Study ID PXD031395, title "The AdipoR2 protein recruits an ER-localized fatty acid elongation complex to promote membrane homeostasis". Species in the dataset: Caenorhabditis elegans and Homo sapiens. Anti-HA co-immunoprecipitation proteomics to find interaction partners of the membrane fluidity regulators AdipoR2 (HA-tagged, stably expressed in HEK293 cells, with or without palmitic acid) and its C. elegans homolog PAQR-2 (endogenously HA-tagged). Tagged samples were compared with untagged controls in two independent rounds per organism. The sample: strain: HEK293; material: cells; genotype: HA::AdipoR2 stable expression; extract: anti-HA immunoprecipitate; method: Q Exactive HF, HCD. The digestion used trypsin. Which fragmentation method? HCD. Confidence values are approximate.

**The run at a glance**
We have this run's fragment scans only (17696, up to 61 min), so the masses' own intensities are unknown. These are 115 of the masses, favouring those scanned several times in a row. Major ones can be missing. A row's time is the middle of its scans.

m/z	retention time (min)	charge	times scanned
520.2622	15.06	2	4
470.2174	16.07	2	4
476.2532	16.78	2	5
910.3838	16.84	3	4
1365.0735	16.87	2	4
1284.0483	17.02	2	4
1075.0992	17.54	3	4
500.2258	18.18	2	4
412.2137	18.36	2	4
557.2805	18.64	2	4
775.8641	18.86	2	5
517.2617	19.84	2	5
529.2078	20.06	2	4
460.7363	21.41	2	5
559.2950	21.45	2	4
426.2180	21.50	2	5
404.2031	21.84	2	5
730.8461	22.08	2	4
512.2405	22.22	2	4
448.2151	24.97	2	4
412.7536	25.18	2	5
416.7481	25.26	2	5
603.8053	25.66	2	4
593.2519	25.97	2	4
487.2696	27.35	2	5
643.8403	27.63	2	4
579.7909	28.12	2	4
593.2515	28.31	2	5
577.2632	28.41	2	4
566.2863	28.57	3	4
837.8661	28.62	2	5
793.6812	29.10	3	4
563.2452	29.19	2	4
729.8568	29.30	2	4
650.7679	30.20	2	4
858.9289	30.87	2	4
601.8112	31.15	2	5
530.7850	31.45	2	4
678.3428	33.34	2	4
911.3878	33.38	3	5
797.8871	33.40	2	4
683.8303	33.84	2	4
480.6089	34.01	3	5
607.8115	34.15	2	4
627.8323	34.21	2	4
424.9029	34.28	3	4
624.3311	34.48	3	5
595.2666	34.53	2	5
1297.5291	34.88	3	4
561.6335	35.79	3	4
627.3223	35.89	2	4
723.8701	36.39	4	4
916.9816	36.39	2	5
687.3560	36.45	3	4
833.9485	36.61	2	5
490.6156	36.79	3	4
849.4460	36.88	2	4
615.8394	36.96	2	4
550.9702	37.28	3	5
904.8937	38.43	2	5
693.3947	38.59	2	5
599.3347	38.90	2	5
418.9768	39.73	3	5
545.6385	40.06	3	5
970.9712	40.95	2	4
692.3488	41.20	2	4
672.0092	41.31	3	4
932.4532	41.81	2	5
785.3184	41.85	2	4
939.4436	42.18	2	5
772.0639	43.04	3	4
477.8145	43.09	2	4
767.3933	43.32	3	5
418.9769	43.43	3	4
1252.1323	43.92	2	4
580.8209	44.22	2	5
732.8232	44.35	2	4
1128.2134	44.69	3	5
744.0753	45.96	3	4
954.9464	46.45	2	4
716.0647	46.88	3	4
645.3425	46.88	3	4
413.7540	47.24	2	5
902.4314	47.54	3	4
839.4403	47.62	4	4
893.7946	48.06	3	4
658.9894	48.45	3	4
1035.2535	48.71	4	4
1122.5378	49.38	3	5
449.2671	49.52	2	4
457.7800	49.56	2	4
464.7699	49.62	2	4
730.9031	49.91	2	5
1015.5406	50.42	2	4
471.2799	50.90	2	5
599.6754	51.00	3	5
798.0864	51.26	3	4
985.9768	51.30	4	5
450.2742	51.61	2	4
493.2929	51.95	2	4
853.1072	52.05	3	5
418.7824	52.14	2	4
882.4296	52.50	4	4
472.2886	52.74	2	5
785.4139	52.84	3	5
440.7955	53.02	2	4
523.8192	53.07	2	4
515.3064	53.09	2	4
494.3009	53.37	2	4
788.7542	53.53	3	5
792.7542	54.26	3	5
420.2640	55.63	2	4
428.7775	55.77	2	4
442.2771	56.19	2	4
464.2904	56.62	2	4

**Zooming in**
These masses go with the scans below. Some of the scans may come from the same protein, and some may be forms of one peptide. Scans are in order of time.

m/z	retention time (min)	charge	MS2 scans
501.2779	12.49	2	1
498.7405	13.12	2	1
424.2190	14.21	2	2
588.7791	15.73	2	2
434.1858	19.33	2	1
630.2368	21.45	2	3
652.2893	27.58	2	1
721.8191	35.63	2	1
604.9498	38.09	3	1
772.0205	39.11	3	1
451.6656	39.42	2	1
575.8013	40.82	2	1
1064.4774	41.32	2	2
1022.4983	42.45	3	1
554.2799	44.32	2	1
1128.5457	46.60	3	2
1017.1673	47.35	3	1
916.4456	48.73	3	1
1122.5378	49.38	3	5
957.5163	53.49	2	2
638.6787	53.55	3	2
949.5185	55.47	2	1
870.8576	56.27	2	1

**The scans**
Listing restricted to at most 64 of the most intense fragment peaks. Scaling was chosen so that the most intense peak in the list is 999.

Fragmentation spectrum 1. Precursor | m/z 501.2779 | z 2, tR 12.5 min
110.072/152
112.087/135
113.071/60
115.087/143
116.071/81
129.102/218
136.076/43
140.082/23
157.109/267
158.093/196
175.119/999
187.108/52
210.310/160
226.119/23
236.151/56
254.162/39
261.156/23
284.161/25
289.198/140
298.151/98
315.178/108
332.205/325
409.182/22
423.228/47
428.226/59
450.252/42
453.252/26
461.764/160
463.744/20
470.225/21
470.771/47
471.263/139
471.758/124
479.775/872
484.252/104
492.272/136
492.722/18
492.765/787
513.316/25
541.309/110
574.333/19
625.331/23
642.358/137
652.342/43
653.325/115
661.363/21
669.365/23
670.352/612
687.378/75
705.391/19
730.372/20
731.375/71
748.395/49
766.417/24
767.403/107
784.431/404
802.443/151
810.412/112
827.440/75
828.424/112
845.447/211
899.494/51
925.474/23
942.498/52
Ion assignments:
175.119: y1
332.205: y2
574.333: y4
661.363: y5
748.395: y6
845.447: y7
423.228: y7^2+
254.162: b2
428.226: b4
541.309: b5
670.352: b6
827.440: b7
157.109: y1-H2O
158.093: y1-NH3
315.178: y2-NH3
731.375: y6-NH3
828.424: y7-NH3
236.151: b2-H2O
652.342: b6-H2O
653.325: b6-NH3
810.412: b7-NH3
513.316: a5
642.358: a6
492.272: parent-H2O^2+
492.765: parent-NH3^2+
112.087: R-NH3 immonium
Likeliest peptide: RPSSLER(cit)R (prob. 90%)
From: Filaggrin (FLG, P20930), a common contaminant

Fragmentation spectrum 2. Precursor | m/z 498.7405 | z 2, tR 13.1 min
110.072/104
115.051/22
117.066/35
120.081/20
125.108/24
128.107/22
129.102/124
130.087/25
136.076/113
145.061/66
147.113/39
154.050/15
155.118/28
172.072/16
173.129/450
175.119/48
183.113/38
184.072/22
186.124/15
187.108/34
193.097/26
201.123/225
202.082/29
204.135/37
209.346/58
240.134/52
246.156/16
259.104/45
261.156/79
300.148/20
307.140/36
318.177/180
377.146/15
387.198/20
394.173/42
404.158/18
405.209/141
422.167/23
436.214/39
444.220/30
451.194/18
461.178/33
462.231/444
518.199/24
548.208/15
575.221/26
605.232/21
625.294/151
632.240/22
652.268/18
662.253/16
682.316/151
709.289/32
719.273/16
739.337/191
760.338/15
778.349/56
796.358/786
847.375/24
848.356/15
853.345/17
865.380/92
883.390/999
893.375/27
Ion assignments:
147.113: y1
204.135: y2
261.156: y3
318.177: y4
405.209: y5
462.231: y6
625.294: y7
682.316: y8
739.337: y9
796.358: y10
883.390: y11
201.123: b2
129.102: y1-H2O
130.087: y1-NH3
186.124: y2-H2O
187.108: y2-NH3
387.198: y5-H2O
444.220: y6-H2O
778.349: y10-H2O
865.380: y11-H2O
183.113: b2-H2O
240.134: b3-H2O
173.129: a2
115.051: internal GG
117.066: internal SG-CO
145.061: internal SG
172.072: internal GGG
184.072: internal SGG-H2O
202.082: internal SGG
259.104: internal SGGG
136.076: Y immonium
Likeliest peptide: ISGGGYGSGGGK (prob. 99%)
From: Keratin, type II cytoskeletal 2 epidermal (KRT2, P35908) (or a close relative), a common contaminant

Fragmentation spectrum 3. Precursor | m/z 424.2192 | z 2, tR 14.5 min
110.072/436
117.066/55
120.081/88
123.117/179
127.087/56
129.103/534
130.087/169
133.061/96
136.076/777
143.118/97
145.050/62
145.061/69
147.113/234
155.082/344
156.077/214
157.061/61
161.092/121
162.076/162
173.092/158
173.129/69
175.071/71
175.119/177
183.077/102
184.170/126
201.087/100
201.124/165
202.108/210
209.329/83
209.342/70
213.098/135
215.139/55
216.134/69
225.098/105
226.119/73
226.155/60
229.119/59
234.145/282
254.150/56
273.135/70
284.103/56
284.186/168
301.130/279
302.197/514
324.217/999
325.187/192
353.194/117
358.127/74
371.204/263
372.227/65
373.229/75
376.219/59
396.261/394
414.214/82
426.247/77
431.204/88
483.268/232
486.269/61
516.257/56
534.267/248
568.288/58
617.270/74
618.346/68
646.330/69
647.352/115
Ion assignments:
147.113: y1
234.145: y2
371.204: y3
534.267: y4
647.352: y5
201.087: b2
129.103: y1-H2O
130.087: y1-NH3
216.134: y2-H2O
353.194: y3-H2O
516.257: y4-H2O
183.077: b2-H2O
173.092: a2
414.214: internal LYH
110.072: H immonium
136.076: Y immonium
Likeliest peptide: EALYHSK (prob. 99%)
From: Keratin, type II cytoskeletal 2 epidermal (KRT2, P35908) (or a close relative), a common contaminant

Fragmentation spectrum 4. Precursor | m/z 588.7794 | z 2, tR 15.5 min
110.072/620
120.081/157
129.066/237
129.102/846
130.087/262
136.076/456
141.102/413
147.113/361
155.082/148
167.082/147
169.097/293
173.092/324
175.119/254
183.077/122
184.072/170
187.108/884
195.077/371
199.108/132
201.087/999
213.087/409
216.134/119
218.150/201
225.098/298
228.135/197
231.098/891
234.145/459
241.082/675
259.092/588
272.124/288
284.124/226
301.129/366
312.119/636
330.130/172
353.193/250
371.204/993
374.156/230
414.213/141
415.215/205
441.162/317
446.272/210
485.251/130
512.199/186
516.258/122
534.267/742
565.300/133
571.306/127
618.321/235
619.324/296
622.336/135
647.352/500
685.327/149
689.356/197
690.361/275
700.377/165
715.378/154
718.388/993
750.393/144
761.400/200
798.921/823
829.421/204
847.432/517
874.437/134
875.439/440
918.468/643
Compared with scan 3, this peptide measures about 329.12 Da heavier. The peaks in common include that scan's y1, y2, y3, y4 and y5.
Ion assignments:
147.113: y1
234.145: y2
371.204: y3
534.267: y4
647.352: y5
718.388: y6
847.432: y7
918.468: y8
259.092: b2
330.130: b3
129.102: y1-H2O
130.087: y1-NH3
216.134: y2-H2O
353.193: y3-H2O
516.258: y4-H2O
700.377: y6-H2O
829.421: y7-H2O
415.215: y7-H2O^2+
241.082: b2-H2O
312.119: b3-H2O
441.162: b4-H2O
512.199: b5-H2O
231.098: a2
173.092: internal EA-CO
183.077: internal EA-H2O
201.087: internal EA
225.098: internal HS
272.124: internal AEA
301.129: internal YH
414.213: internal LYH
485.251: internal ALYH
110.072: H immonium
136.076: Y immonium
Likeliest peptide: EEAEALYHSK (prob. 99%)
From: Keratin, type II cytoskeletal 2 epidermal (KRT2, P35908) (or a close relative), a common contaminant

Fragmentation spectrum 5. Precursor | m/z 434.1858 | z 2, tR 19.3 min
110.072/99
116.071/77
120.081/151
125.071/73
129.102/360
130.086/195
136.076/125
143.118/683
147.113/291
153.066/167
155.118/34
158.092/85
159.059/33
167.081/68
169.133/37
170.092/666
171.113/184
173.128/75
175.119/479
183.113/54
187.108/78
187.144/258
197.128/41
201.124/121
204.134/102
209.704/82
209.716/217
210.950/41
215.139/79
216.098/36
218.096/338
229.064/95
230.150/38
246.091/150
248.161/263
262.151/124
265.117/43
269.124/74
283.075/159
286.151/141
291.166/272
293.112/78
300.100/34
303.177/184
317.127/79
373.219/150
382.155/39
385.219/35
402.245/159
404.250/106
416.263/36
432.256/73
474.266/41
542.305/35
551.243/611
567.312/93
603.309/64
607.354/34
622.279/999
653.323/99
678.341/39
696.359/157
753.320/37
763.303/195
Ion assignments:
175.119: y1
303.177: y2
402.245: y3
551.243: y4
622.279: y5
753.320: y6
246.091: b2
317.127: b3
158.092: y1-NH3
286.151: y2-NH3
385.219: y3-NH3
229.064: b2-NH3
300.100: b3-NH3
218.096: a2
Likeliest peptide: NMAC(mmts)VQR (prob. 99%)
From: Transgelin-2 (TAGLN2, P37802)

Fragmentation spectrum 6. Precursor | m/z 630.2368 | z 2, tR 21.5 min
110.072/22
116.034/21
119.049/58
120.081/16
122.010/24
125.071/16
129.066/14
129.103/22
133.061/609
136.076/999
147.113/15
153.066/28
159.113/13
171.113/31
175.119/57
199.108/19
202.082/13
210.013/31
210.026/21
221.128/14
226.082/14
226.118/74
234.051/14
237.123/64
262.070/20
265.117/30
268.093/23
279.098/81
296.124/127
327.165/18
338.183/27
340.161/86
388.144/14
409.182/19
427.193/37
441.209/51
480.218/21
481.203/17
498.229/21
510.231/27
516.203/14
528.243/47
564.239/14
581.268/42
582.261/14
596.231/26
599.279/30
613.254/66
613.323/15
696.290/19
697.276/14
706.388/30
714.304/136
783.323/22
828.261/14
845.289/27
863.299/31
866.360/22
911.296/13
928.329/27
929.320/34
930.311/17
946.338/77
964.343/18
Ion assignments:
133.061: y1
296.124: y2
199.108: b2
327.165: b3
441.209: b4
528.243: b5
599.279: b6
714.304: b7
863.299: b8
964.343: b9
116.034: y1-NH3
279.098: y2-NH3
510.231: b5-H2O
581.268: b6-H2O
696.290: b7-H2O
697.276: b7-NH3
845.289: b8-H2O
946.338: b9-H2O
171.113: a2
202.082: internal NS
226.118: internal PQ
237.123: internal TY-CO
265.117: internal TY
340.161: internal PQN
388.144: internal NSAD
427.193: internal PQNS
498.229: internal PQNSA
613.254: internal PQNSAD
136.076: Y immonium
Likeliest peptide: TPQNSADC(mmts)TYN (prob. 99%)

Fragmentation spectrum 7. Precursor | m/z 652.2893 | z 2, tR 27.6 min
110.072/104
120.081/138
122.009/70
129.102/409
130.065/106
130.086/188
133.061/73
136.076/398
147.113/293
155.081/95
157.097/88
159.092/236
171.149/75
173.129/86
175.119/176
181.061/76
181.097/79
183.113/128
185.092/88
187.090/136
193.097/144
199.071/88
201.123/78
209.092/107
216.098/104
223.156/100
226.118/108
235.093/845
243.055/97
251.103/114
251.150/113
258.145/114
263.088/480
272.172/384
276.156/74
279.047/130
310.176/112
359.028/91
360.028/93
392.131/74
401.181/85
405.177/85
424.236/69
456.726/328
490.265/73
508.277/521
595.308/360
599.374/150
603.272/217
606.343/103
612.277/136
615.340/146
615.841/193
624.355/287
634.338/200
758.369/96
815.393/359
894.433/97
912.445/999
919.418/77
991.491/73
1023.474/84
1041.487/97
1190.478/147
Ion assignments:
147.113: y1
310.176: y2
508.277: y4
595.308: y5
758.369: y6
815.393: y7
912.445: y8
456.726: y8^2+
1041.487: y9
1190.478: y10
263.088: b2
392.131: b3
129.102: y1-H2O
130.086: y1-NH3
490.265: y4-H2O
894.433: y8-H2O
1023.474: y9-H2O
235.093: a2
155.081: internal PG
157.097: internal SP-CO
185.092: internal SP
251.103: internal YS
279.047: internal C(mmts)E
405.177: internal PGYS
136.076: Y immonium
Likeliest peptide: IC(mmts)EPGYSPTYK (prob. 99%)
From: Cathepsin B (CTSB, P07858)

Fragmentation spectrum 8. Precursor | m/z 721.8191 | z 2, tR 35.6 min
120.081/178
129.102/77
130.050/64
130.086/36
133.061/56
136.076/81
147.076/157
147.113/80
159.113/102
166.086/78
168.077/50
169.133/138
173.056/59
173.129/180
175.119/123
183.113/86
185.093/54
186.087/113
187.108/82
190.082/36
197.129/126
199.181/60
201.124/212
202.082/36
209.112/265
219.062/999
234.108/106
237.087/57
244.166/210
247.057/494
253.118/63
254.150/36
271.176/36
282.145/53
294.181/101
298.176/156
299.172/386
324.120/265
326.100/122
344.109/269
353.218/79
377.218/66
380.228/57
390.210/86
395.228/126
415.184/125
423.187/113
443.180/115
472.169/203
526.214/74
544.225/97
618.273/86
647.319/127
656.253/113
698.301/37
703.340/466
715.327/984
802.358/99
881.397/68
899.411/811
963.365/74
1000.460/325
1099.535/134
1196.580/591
Ion assignments:
147.113: y1
244.166: y2
618.273: y5
715.327: y6
802.358: y7
899.411: y8
1000.460: y9
1099.535: y10
1196.580: y11
647.319: y12^2+
247.057: b2
344.109: b3
443.180: b4
544.225: b5
129.102: y1-H2O
130.086: y1-NH3
698.301: y6-NH3
881.397: y8-H2O
326.100: b3-H2O
526.214: b5-H2O
219.062: a2
415.184: a4
169.133: internal PV-CO
173.129: internal VT-CO
183.113: internal VT-H2O
185.093: internal PS
197.129: internal PV
201.124: internal VT
282.145: internal PSP
294.181: internal PPV
298.176: internal PVT
395.228: internal PPVT
472.169: internal PPC(mmts)Q
656.253: internal PSPPC(mmts)Q
Likeliest peptide: C(mmts)PPVTPSPPC(mmts)QPK (prob. 99%)
From: Small proline-rich protein 2E (SPRR2E, P22531) (or a close relative)

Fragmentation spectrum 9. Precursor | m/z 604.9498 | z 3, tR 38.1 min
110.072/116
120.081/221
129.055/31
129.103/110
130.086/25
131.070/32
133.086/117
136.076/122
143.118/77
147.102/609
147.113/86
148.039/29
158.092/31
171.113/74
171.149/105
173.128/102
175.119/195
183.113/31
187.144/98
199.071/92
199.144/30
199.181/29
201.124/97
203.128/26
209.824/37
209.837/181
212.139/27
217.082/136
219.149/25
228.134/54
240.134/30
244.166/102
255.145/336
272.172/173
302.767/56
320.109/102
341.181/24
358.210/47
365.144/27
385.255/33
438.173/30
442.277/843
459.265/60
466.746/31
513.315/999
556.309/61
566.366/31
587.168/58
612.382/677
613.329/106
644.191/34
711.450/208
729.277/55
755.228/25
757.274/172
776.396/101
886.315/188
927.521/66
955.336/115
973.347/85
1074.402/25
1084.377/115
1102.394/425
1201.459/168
Ion assignments:
175.119: y1
272.172: y2
385.255: y3
442.277: y4
513.315: y5
612.382: y6
711.450: y7
927.521: y9
438.173: b4
587.168: b5
644.191: b6
757.274: b7
886.315: b8
973.347: b9
1102.394: b10
1201.459: b11
255.145: y2-NH3
955.336: b9-H2O
1084.377: b10-H2O
158.092: a2
729.277: a7
1074.402: a10
143.118: internal GI-CO
171.113: internal GI
171.149: internal VV-CO
199.071: internal ES-H2O
199.144: internal VV
217.082: internal ES
228.134: internal VAG
320.109: internal C(mmts)GI
110.072: H immonium
Likeliest peptide: GQDHC(mmts)GIESEVVAGIPR (prob. 99%)
From: Cathepsin B (CTSB, P07858)

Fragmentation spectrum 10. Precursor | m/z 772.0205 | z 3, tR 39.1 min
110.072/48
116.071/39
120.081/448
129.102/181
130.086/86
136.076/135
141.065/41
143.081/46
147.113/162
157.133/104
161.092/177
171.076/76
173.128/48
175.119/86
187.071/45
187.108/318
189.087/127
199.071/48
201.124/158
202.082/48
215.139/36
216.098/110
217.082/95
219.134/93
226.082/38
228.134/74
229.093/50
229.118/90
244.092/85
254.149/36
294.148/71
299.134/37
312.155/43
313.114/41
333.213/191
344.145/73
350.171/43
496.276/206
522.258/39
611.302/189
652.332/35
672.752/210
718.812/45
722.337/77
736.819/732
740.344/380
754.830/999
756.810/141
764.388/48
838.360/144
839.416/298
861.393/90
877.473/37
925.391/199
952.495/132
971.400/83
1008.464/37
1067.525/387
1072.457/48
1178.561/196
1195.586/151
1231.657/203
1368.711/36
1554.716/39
Ion assignments:
147.113: y1
333.213: y2
496.276: y3
611.302: y4
740.344: y5
839.416: y6
952.495: y7
1067.525: y8
1195.586: y9
1554.716: y12
189.087: b2
129.102: y1-H2O
130.086: y1-NH3
722.337: y5-H2O
1178.561: y9-NH3
171.076: b2-H2O
299.134: b3-H2O
971.400: b9-NH3
161.092: a2
344.145: internal VED
136.076: Y immonium
Likeliest peptide: TSQNSELNNMQDLVEDYK(cm)K (prob. 75%)
From: Keratin, type II cytoskeletal 2 epidermal (KRT2, P35908) (or a close relative), a common contaminant, if the peptide is right

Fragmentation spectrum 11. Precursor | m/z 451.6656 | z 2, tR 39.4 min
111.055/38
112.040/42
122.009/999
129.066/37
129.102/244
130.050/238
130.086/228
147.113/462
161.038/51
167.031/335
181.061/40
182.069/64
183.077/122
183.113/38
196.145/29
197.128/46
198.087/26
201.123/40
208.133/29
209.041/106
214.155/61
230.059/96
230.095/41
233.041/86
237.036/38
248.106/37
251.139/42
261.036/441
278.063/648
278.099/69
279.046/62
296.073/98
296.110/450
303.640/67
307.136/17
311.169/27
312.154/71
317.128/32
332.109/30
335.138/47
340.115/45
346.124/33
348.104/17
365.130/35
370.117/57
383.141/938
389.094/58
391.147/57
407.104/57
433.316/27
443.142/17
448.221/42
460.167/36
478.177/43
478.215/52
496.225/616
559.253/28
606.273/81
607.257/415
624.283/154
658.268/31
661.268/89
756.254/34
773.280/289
Ion assignments:
147.113: y1
296.110: y2
383.141: y3
496.225: y4
624.283: y5
773.280: y6
130.050: b1
279.046: b2
407.104: b3
129.102: y1-H2O
130.086: y1-NH3
278.099: y2-H2O
365.130: y3-H2O
478.215: y4-H2O
606.273: y5-H2O
607.257: y5-NH3
303.640: y5-H2O^2+
756.254: y6-NH3
261.036: b2-H2O
389.094: b3-H2O
183.113: internal IS-H2O
201.123: internal IS
209.041: internal SC(mmts)-CO
237.036: internal SC(mmts)
278.063: internal C(mmts)Q
391.147: internal C(mmts)QI
478.177: internal C(mmts)QIS
Likeliest peptide: (ac)-SC(mmts)QISC(mmts)K (prob. 99%)
From: Keratin, type II cytoskeletal 2 epidermal (KRT2, P35908) (or a close relative), a common contaminant

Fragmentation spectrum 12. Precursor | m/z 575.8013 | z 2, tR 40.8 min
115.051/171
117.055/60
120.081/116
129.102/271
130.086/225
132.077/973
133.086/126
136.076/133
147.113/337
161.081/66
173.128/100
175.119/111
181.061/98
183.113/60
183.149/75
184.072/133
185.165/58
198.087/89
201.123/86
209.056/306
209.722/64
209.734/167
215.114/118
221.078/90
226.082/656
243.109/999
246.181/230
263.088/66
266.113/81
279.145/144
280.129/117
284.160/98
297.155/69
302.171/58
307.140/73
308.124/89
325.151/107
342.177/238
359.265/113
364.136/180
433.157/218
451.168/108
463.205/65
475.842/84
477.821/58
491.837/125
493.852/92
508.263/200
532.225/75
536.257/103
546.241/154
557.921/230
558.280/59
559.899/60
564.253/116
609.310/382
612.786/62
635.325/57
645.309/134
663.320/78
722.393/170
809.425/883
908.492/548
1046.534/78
Ion assignments:
147.113: y1
246.181: y2
359.265: y3
508.263: y4
609.310: y5
722.393: y6
809.425: y7
908.492: y8
243.109: b2
342.177: b3
129.102: y1-H2O
130.086: y1-NH3
226.082: b2-NH3
325.151: b3-NH3
215.114: a2
173.128: internal SL-CO
183.113: internal SL-H2O
201.123: internal SL
263.088: internal C(mmts)L
284.160: internal SLT-H2O
302.171: internal SLT
364.136: internal LTC(mmts)
451.168: internal SLTC(mmts)
463.205: internal TC(mmts)LV
Likeliest peptide: NQVSLTC(mmts)LVK (prob. 99%)
From: Immunoglobulin gamma-1 heavy chain (P0DOX5) (or a close relative)

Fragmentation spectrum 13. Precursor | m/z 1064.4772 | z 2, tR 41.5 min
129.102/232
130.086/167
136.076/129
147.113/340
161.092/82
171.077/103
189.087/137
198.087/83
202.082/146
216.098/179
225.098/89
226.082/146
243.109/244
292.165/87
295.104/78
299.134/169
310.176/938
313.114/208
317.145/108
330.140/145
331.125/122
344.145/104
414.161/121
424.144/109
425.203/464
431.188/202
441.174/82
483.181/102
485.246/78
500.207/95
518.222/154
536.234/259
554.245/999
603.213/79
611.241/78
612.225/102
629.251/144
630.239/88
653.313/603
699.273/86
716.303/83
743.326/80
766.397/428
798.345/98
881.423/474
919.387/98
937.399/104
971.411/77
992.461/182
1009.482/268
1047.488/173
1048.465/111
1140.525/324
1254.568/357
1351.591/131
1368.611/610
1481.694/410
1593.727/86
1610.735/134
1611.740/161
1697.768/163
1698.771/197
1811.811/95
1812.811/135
Ion assignments:
147.113: y1
310.176: y2
425.203: y3
554.245: y4
653.313: y5
766.397: y6
881.423: y7
1009.482: y8
1140.525: y9
1254.568: y10
1368.611: y11
1481.694: y12
1610.735: y13
1697.768: y14
1811.811: y15
189.087: b2
317.145: b3
431.188: b4
518.222: b5
129.102: y1-H2O
130.086: y1-NH3
292.165: y2-H2O
536.234: y4-H2O
992.461: y8-NH3
1351.591: y11-NH3
171.077: b2-H2O
299.134: b3-H2O
414.161: b4-NH3
500.207: b5-H2O
629.251: b6-H2O
630.239: b6-NH3
743.326: b7-NH3
971.411: b9-NH3
161.092: a2
198.087: internal SQ-H2O
202.082: internal NS
216.098: internal SQ
243.109: internal QN
313.114: internal NSE-H2O
330.140: internal SQN
331.125: internal NSE
344.145: internal VED
136.076: Y immonium
1611.740: y13 isotope
1698.771: y14 isotope
1812.811: y15 isotope
Likeliest peptide: TSQNSELNNMQDLVEDYK (prob. 99%)
From: Keratin, type II cytoskeletal 2 epidermal (KRT2, P35908) (or a close relative), a common contaminant

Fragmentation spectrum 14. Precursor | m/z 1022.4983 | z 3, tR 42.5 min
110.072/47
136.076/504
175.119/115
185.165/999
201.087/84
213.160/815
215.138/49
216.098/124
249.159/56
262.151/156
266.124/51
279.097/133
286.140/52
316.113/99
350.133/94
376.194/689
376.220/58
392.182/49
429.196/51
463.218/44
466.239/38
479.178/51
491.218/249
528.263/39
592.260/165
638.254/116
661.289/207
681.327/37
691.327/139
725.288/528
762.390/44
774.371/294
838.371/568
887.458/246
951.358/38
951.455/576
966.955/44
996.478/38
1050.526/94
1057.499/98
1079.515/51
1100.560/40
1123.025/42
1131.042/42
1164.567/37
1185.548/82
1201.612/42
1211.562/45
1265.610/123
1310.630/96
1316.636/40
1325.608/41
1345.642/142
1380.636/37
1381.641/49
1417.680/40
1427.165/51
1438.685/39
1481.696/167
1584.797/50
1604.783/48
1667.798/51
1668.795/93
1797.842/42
Ion assignments:
175.119: y1
262.151: y2
376.194: y3
491.218: y4
638.254: y5
725.288: y6
838.371: y7
951.455: y8
1050.526: y9
1164.567: y10
1265.610: y11
1380.636: y12
1481.696: y13
1667.798: y15
966.955: y17^2+
1427.165: y25^2+
213.160: b2
376.220: b3
691.327: b6
1584.797: b14
1345.642: b24^2+
661.289: y6-CH4SO
774.371: y7-CH4SO
887.458: y8-CH4SO
1201.612: y11-CH4SO
1316.636: y12-CH4SO
1079.515: y19-NH3^2+
1123.025: y20-NH3^2+
1668.795: b15-NH3
185.165: a2
201.087: internal AE
216.098: internal QS
266.124: internal HQ
279.097: internal YD
316.113: internal DAE
350.133: internal YDA
392.182: internal LYD
429.196: internal DAEI
463.218: internal LYDA
466.239: internal IHQS
479.178: internal YDAE
110.072: H immonium
136.076: Y immonium
1381.641: y12 isotope
Likeliest peptide: VLYDAEISQ(deam)IHQSVTDTNVILSM(ox)DNSR (prob. 50%) or VLYDAEISQIHQSVTDTNVILSM(ox)DNSR isolated at M+1 (prob. 25%)
Either deamidation, or the instrument picked a heavier isotope.
From: Keratin, type II cytoskeletal 2 epidermal (KRT2, P35908) (or a close relative), a common contaminant, if the peptide is right

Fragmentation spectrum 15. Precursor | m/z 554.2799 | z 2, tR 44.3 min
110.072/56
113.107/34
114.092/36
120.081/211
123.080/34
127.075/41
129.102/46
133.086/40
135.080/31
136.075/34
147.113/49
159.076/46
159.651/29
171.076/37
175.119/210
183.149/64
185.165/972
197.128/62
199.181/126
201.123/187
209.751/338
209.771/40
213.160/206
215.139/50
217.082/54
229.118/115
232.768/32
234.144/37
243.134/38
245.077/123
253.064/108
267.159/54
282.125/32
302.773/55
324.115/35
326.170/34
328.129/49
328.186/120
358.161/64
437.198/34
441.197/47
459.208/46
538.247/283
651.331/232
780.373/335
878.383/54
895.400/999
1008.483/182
Ion assignments:
175.119: y1
324.115: y2
437.198: y3
538.247: y4
651.331: y5
326.170: y5^2+
780.373: y6
895.400: y7
1008.483: y8
213.160: b2
328.186: b3
185.165: a2
197.128: internal LT-H2O
201.123: internal LD-CO
215.139: internal LT
217.082: internal DE-CO
229.118: internal LD
243.134: internal EL
245.077: internal DE
358.161: internal LDE
459.208: internal DELT
Likeliest peptide: VLDELTLC(mmts)R (prob. 65%) or VLDEITLC(mmts)R (prob. 30%)
I/L variants: identical fragment masses.
From: Keratin, type I cytoskeletal 27 (KRT27, Q7Z3Y8) (or a close relative), a common contaminant

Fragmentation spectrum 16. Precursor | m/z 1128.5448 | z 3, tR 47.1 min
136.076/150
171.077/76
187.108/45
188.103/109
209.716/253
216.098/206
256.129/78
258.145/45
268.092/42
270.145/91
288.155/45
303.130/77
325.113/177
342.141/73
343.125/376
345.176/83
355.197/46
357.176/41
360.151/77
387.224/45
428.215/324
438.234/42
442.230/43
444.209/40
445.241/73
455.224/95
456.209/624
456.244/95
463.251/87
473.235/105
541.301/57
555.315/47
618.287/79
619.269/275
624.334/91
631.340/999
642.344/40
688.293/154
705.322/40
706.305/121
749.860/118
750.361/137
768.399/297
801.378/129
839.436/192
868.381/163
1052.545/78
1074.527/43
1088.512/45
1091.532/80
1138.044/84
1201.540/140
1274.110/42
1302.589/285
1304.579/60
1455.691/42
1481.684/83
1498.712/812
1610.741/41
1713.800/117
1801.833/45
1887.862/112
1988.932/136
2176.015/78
Ion assignments:
463.251: y4
631.340: y6
768.399: y7
839.436: y8
1052.545: y10
1201.540: y11
1302.589: y12
1498.712: y14
749.860: y14^2+
1713.800: y16
1887.862: y18
1274.110: y25^2+
1455.691: y28^2+
216.098: b2
303.130: b3
360.151: b4
473.235: b5
345.176: y3-NH3
445.241: y4-H2O
1481.684: y14-NH3
342.141: b4-H2O
343.125: b4-NH3
455.224: b5-H2O
456.209: b5-NH3
618.287: b6-H2O
619.269: b6-NH3
705.322: b7-H2O
706.305: b7-NH3
1091.532: b11-H2O
188.103: a2
187.108: internal SV
258.145: internal SGL
270.145: internal PAT
288.155: internal SLS
387.224: internal LSSV
136.076: Y immonium
750.361: y14^2+ isotope
Likeliest peptide: QSSGLYSLSSVVSVTSSSQPVTC(mmts)NVAHPATNTK isolated at M+1 (prob. 85%)

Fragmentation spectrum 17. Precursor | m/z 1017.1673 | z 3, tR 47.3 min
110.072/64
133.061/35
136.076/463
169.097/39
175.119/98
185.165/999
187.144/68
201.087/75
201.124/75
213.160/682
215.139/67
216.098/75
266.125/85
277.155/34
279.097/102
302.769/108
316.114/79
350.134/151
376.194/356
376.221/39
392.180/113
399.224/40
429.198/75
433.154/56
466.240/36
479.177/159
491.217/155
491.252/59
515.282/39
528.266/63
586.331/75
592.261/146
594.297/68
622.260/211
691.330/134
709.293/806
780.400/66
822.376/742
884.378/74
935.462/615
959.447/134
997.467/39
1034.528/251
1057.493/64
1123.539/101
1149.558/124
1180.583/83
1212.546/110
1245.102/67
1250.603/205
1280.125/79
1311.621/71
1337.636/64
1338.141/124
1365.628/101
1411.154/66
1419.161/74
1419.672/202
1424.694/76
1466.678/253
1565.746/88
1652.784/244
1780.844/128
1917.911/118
Ion assignments:
175.119: y1
376.194: y3
491.217: y4
622.260: y5
709.293: y6
822.376: y7
935.462: y8
1034.528: y9
1149.558: y10
1250.603: y11
1365.628: y12
1466.678: y13
1565.746: y14
1652.784: y15
1780.844: y16
1917.911: y17
959.447: y17^2+
1123.539: y20^2+
1419.161: y25^2+
213.160: b2
376.221: b3
491.252: b4
691.330: b6
1280.125: b23^2+
1337.636: b24^2+
185.165: a2
201.087: internal AE
201.124: internal IS
216.098: internal SQ
266.125: internal HQ
277.155: internal LY
279.097: internal YD
316.114: internal DAE
350.134: internal YDA
392.180: internal LYD
429.198: internal DAEI
433.154: internal TDTN(deam)
466.240: internal SQIH
479.177: internal YDAE
110.072: H immonium
136.076: Y immonium
1338.141: b24^2+ isotope
1419.672: y25^2+ isotope
Likeliest peptide: VLYDAEISQIHQSVTDTN(deam)VILSMDNSR (prob. 99%)
From: Keratin, type II cytoskeletal 2 epidermal (KRT2, P35908) (or a close relative), a common contaminant

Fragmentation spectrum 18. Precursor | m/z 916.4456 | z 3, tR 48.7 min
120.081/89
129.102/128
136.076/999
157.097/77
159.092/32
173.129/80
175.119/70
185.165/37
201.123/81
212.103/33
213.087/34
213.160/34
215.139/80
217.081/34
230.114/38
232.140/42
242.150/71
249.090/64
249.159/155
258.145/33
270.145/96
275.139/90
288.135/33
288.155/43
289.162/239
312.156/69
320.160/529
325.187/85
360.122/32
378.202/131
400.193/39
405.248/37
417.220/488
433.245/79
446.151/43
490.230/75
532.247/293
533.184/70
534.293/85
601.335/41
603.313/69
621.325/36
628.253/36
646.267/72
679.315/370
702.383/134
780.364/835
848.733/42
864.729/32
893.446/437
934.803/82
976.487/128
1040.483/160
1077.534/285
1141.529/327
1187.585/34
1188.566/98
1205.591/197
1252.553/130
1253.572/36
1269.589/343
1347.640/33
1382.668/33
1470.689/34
Ion assignments:
175.119: y1
232.140: y2
289.162: y3
417.220: y4
532.247: y5
679.315: y6
780.364: y7
893.446: y8
1040.483: y9
1141.529: y10
1269.589: y11
1382.668: y12
157.097: b2
320.160: b3
433.245: b4
534.293: b5
621.325: b6
400.193: y4-NH3
976.487: y9-CH4SO
1077.534: y10-CH4SO
1252.553: y11-NH3
1205.591: y22-H2O^2+
603.313: b6-H2O
702.383: b7-H2O
1347.640: b13-H2O
129.102: a2
405.248: a4
173.129: internal LS-CO
185.165: internal VL-CO
201.123: internal LS
212.103: internal QT-H2O
213.160: internal VL
215.139: internal IT
217.081: internal SE
230.114: internal QT
242.150: internal IQ
249.090: internal TM(ox)
270.145: internal TSV-H2O
288.155: internal TSV
378.202: internal YIT
446.151: internal SEDN
490.230: internal IQTM(ox)
120.081: F immonium
136.076: Y immonium
Likeliest peptide: GVYITSVLSEDNSIQTM(ox)ITFDQGGR (prob. 99%)
From: Sortilin (SORT1, Q99523)

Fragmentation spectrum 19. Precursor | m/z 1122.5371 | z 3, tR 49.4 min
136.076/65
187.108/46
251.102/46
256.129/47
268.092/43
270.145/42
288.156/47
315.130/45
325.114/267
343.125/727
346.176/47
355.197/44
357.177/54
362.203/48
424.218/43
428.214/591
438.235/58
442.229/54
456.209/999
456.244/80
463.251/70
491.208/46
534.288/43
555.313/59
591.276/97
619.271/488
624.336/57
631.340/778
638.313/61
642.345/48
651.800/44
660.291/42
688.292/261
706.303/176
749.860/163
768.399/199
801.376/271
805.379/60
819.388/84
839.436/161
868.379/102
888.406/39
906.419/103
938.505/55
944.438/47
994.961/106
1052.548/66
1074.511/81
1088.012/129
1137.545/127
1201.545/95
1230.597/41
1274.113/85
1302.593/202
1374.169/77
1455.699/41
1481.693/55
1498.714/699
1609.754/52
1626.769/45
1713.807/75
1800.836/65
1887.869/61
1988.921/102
Ion assignments:
362.203: y3
463.251: y4
534.288: y5
631.340: y6
768.399: y7
839.436: y8
938.505: y9
1052.548: y10
1201.545: y11
1302.593: y12
651.800: y12^2+
1498.714: y14
749.860: y14^2+
1626.769: y15
1713.807: y16
1800.836: y17
1887.869: y18
944.438: y18^2+
1988.921: y19
994.961: y19^2+
1088.012: y21^2+
1137.545: y22^2+
1230.597: y24^2+
1274.113: y25^2+
1374.169: y27^2+
1455.699: y28^2+
343.125: b4
456.209: b5
619.271: b6
706.303: b7
819.388: b8
906.419: b9
1481.693: y14-NH3
1609.754: y15-NH3
805.379: y15-NH3^2+
268.092: b3-H2O
325.114: b4-H2O
688.292: b7-H2O
801.376: b8-H2O
888.406: b9-H2O
1074.511: b11-H2O
315.130: a4
428.214: a5
591.276: a6
187.108: internal SV
251.102: internal YS
270.145: internal PAT
288.156: internal SLS
136.076: Y immonium
Likeliest peptide: (pyro)-QSSGLYSLSSVVSVTSSSQPVTC(mmts)NVAHPATNTK (prob. 99%)

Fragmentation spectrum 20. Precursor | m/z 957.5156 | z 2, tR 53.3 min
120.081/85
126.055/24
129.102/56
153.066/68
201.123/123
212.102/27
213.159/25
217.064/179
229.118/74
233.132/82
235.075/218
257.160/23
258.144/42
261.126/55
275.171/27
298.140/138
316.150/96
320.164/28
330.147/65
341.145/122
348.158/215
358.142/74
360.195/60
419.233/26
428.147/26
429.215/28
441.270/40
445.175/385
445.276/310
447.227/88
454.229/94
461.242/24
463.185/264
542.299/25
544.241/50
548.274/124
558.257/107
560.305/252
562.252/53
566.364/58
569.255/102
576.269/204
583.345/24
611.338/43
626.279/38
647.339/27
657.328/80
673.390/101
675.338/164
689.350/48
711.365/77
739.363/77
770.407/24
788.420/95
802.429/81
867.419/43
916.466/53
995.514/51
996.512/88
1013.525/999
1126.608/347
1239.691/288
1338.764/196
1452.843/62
Ion assignments:
275.171: y2
445.276: y4
560.305: y5
673.390: y6
802.429: y7
916.466: y8
1013.525: y9
1126.608: y10
1239.691: y11
1338.764: y12
229.118: b2
316.150: b3
463.185: b4
576.269: b5
675.338: b6
788.420: b7
129.102: y1-H2O
257.160: y2-H2O
258.144: y2-NH3
995.514: y9-H2O
298.140: b3-H2O
445.175: b4-H2O
558.257: b5-H2O
611.338: b6-CH4SO
657.328: b6-H2O
770.407: b7-H2O
201.123: a2
548.274: a5
647.339: a6
212.102: internal PN
213.159: internal IV
217.064: internal SM(ox)-H2O
233.132: internal M(ox)I-CO
235.075: internal SM(ox)
261.126: internal M(ox)I
330.147: internal LSM(ox)-H2O
341.145: internal PNE
348.158: internal LSM(ox)
360.195: internal M(ox)IV
447.227: internal SM(ox)IV
454.229: internal LPNE
461.242: internal LSM(ox)I
569.255: internal PNEID
626.279: internal PNEIDG
Likeliest peptide: DLSM(ox)IVLLPNEIDGLQK (prob. 99%)
From: Serpin B3 (SERPINB3, P29508) (or a close relative)

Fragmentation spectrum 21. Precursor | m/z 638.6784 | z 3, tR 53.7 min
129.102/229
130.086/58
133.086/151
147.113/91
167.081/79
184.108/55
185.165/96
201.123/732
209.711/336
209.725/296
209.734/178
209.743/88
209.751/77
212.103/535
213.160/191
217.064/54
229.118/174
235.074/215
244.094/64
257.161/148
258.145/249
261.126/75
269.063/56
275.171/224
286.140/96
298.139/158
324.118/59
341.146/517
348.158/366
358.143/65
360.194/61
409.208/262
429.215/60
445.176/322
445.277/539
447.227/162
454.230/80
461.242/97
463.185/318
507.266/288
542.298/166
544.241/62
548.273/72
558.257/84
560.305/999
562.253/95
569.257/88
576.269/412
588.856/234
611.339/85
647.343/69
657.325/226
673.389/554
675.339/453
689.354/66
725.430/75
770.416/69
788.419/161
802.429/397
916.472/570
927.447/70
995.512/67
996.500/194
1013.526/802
The same neutral mass as scan 20, at another charge and at about the same time. The peaks in common include scan 20's b7, y2, y4, y5, y6, y7, y8 and y9.
Ion assignments:
147.113: y1
275.171: y2
445.277: y4
560.305: y5
673.389: y6
802.429: y7
916.472: y8
1013.526: y9
507.266: y9^2+
229.118: b2
463.185: b4
576.269: b5
675.339: b6
788.419: b7
129.102: y1-H2O
130.086: y1-NH3
257.161: y2-H2O
258.145: y2-NH3
542.298: y5-H2O
995.512: y9-H2O
996.500: y9-NH3
611.339: y11-H2O^2+
298.139: b3-H2O
445.176: b4-H2O
558.257: b5-H2O
657.325: b6-H2O
770.416: b7-H2O
201.123: a2
548.273: a5
647.343: a6
184.108: internal PN-CO
185.165: internal IV-CO
212.103: internal PN
213.160: internal IV
217.064: internal SM(ox)-H2O
235.074: internal SM(ox)
244.094: internal NE
261.126: internal M(ox)I
286.140: internal IDG
341.146: internal PNE
348.158: internal LSM(ox)
360.194: internal M(ox)IV
447.227: internal SM(ox)IV
454.230: internal LPNE
461.242: internal LSM(ox)I
569.257: internal PNEID
Likeliest peptide: DLSM(ox)IVLLPNEIDGLQK (prob. 99%)
From: Serpin B3 (SERPINB3, P29508) (or a close relative)

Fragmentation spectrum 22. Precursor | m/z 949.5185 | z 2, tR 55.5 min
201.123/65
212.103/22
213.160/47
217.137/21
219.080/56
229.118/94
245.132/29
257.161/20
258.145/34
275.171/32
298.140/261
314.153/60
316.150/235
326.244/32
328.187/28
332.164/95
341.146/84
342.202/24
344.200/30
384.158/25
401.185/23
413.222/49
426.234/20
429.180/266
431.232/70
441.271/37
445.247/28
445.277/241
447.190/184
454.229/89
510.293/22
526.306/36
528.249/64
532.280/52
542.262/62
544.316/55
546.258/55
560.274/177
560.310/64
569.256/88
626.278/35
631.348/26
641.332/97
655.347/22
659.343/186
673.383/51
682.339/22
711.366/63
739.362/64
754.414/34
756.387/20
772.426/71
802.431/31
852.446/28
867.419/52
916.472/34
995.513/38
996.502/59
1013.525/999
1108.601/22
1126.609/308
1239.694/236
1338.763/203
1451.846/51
Compared with scan 21, this peptide measures about 15.99 Da lighter. Shared peaks include scan 21's b2, y2, y4, y6, y7, y8 and y9. Moved by the same mass: scan 21's b4 to 447.190, b5 to 560.274, b6 to 659.343, b7 to 772.426.
Ion assignments:
275.171: y2
445.277: y4
673.383: y6
802.431: y7
916.472: y8
1013.525: y9
1126.609: y10
1239.694: y11
1338.763: y12
1451.846: y13
229.118: b2
316.150: b3
447.190: b4
560.274: b5
659.343: b6
772.426: b7
257.161: y2-H2O
258.145: y2-NH3
995.513: y9-H2O
996.502: y9-NH3
1108.601: y10-H2O
298.140: b3-H2O
429.180: b4-H2O
542.262: b5-H2O
641.332: b6-H2O
754.414: b7-H2O
201.123: a2
532.280: a5
631.348: a6
212.103: internal PN
213.160: internal IV
217.137: internal MI-CO
219.080: internal SM
245.132: internal MI
314.153: internal LSM-H2O
326.244: internal IVL
332.164: internal LSM
341.146: internal PNE
344.200: internal MIV
431.232: internal SMIV
445.247: internal LSMI
454.229: internal LPNE
569.256: internal PNEID
626.278: internal PNEIDG
Likeliest peptide: DLSMIVLLPNEIDGLQK (prob. 99%)
From: Serpin B3 (SERPINB3, P29508) (or a close relative)

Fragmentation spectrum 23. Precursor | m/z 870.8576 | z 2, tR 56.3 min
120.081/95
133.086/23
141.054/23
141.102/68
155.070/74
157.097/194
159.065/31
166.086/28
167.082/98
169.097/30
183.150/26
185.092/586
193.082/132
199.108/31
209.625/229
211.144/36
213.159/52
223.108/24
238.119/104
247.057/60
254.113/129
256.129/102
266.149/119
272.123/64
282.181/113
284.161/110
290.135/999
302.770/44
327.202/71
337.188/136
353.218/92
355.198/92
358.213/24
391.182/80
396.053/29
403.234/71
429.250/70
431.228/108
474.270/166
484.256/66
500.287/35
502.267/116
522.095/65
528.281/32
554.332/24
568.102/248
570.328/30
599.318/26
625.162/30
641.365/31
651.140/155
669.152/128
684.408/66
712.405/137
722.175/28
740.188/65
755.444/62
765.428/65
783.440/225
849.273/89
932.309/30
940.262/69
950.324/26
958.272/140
Ion assignments:
193.082: y2
290.135: y3
391.182: y4
958.272: y9
169.097: b2
256.129: b3
355.198: b4
502.267: b5
599.318: b6
712.405: b7
783.440: b8
272.123: y3-H2O
940.262: y9-H2O
238.119: b3-H2O
337.188: b4-H2O
484.256: b5-H2O
765.428: b8-H2O
141.102: a2
327.202: a4
474.270: a5
684.408: a7
755.444: a8
157.097: internal PS-CO
167.082: internal PS-H2O
183.150: internal PL-CO
185.092: internal PS
199.108: internal TP
211.144: internal PL
247.057: internal PC(mmts)
266.149: internal PSV-H2O
282.181: internal PLA
284.161: internal PSV
358.213: internal FPL
396.053: internal PC(mmts)C(mmts)
429.250: internal FPLA
431.228: internal PSVF
528.281: internal PSVFP
568.102: internal PC(mmts)C(mmts)GD
641.365: internal PSVFPL
669.152: internal PC(mmts)C(mmts)GDT
120.081: F immonium
Likeliest peptide: APSVFPLAPC(mmts)C(mmts)GDTPSS (prob. 99%)

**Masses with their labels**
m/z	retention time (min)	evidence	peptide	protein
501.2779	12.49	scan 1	RPSSLER(cit)R	FLG, a contaminant
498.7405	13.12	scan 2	ISGGGYGSGGGK	KRT2 (or a close relative), a contaminant
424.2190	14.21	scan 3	EALYHSK	KRT2 (or a close relative), a contaminant
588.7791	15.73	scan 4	EEAEALYHSK	KRT2 (or a close relative), a contaminant
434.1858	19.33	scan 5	NMAC(mmts)VQR	TAGLN2
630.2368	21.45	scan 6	TPQNSADC(mmts)TYN	-
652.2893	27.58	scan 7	IC(mmts)EPGYSPTYK	CTSB
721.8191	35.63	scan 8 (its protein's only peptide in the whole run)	C(mmts)PPVTPSPPC(mmts)QPK	SPRR2E (or a close relative) (rests on one peptide)
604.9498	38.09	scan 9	GQDHC(mmts)GIESEVVAGIPR	CTSB
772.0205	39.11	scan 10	TSQNSELNNMQDLVEDYK(cm)K (uncertain)	KRT2 (or a close relative), a contaminant, if the peptide is right
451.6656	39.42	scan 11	(ac)-SC(mmts)QISC(mmts)K	KRT2 (or a close relative), a contaminant
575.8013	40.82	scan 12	NQVSLTC(mmts)LVK	Immunoglobulin gamma-1 heavy chain (P0DOX5) (or a close relative)
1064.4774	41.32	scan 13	TSQNSELNNMQDLVEDYK	KRT2 (or a close relative), a contaminant
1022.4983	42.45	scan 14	VLYDAEISQ(deam)IHQSVTDTNVILSM(ox)DNSR (only a guess)	KRT2 (or a close relative), a contaminant, if the peptide is right
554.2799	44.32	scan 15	VLDELTLC(mmts)R (I or L uncertain)	KRT27 (or a close relative), a contaminant
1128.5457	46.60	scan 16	QSSGLYSLSSVVSVTSSSQPVTC(mmts)NVAHPATNTK isolated at M+1	-
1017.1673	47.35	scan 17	VLYDAEISQIHQSVTDTN(deam)VILSMDNSR	KRT2 (or a close relative), a contaminant
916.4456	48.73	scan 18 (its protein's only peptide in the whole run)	GVYITSVLSEDNSIQTM(ox)ITFDQGGR	SORT1 (rests on one peptide)
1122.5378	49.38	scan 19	(pyro)-QSSGLYSLSSVVSVTSSSQPVTC(mmts)NVAHPATNTK	-
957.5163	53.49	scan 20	DLSM(ox)IVLLPNEIDGLQK	SERPINB3 (or a close relative)
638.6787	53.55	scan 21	DLSM(ox)IVLLPNEIDGLQK	SERPINB3 (or a close relative)
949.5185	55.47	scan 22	DLSMIVLLPNEIDGLQK	SERPINB3 (or a close relative)
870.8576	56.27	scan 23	APSVFPLAPC(mmts)C(mmts)GDTPSS	-

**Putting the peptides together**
- Scans 2, 3, 4, 11, 13 and 17: 6 peptides of Keratin, type II cytoskeletal 2 epidermal (KRT2, P35908), a common contaminant. These scans cover residues 2-8, 248-265, 315-341, 365-374 and 584-595 of its 639 residues. Scans 10 and 14 may belong here too.
- Scans 7 and 9: 2 peptides of Cathepsin B (CTSB, P07858). These scans cover residues 210-220 and 315-331 of its 339 residues.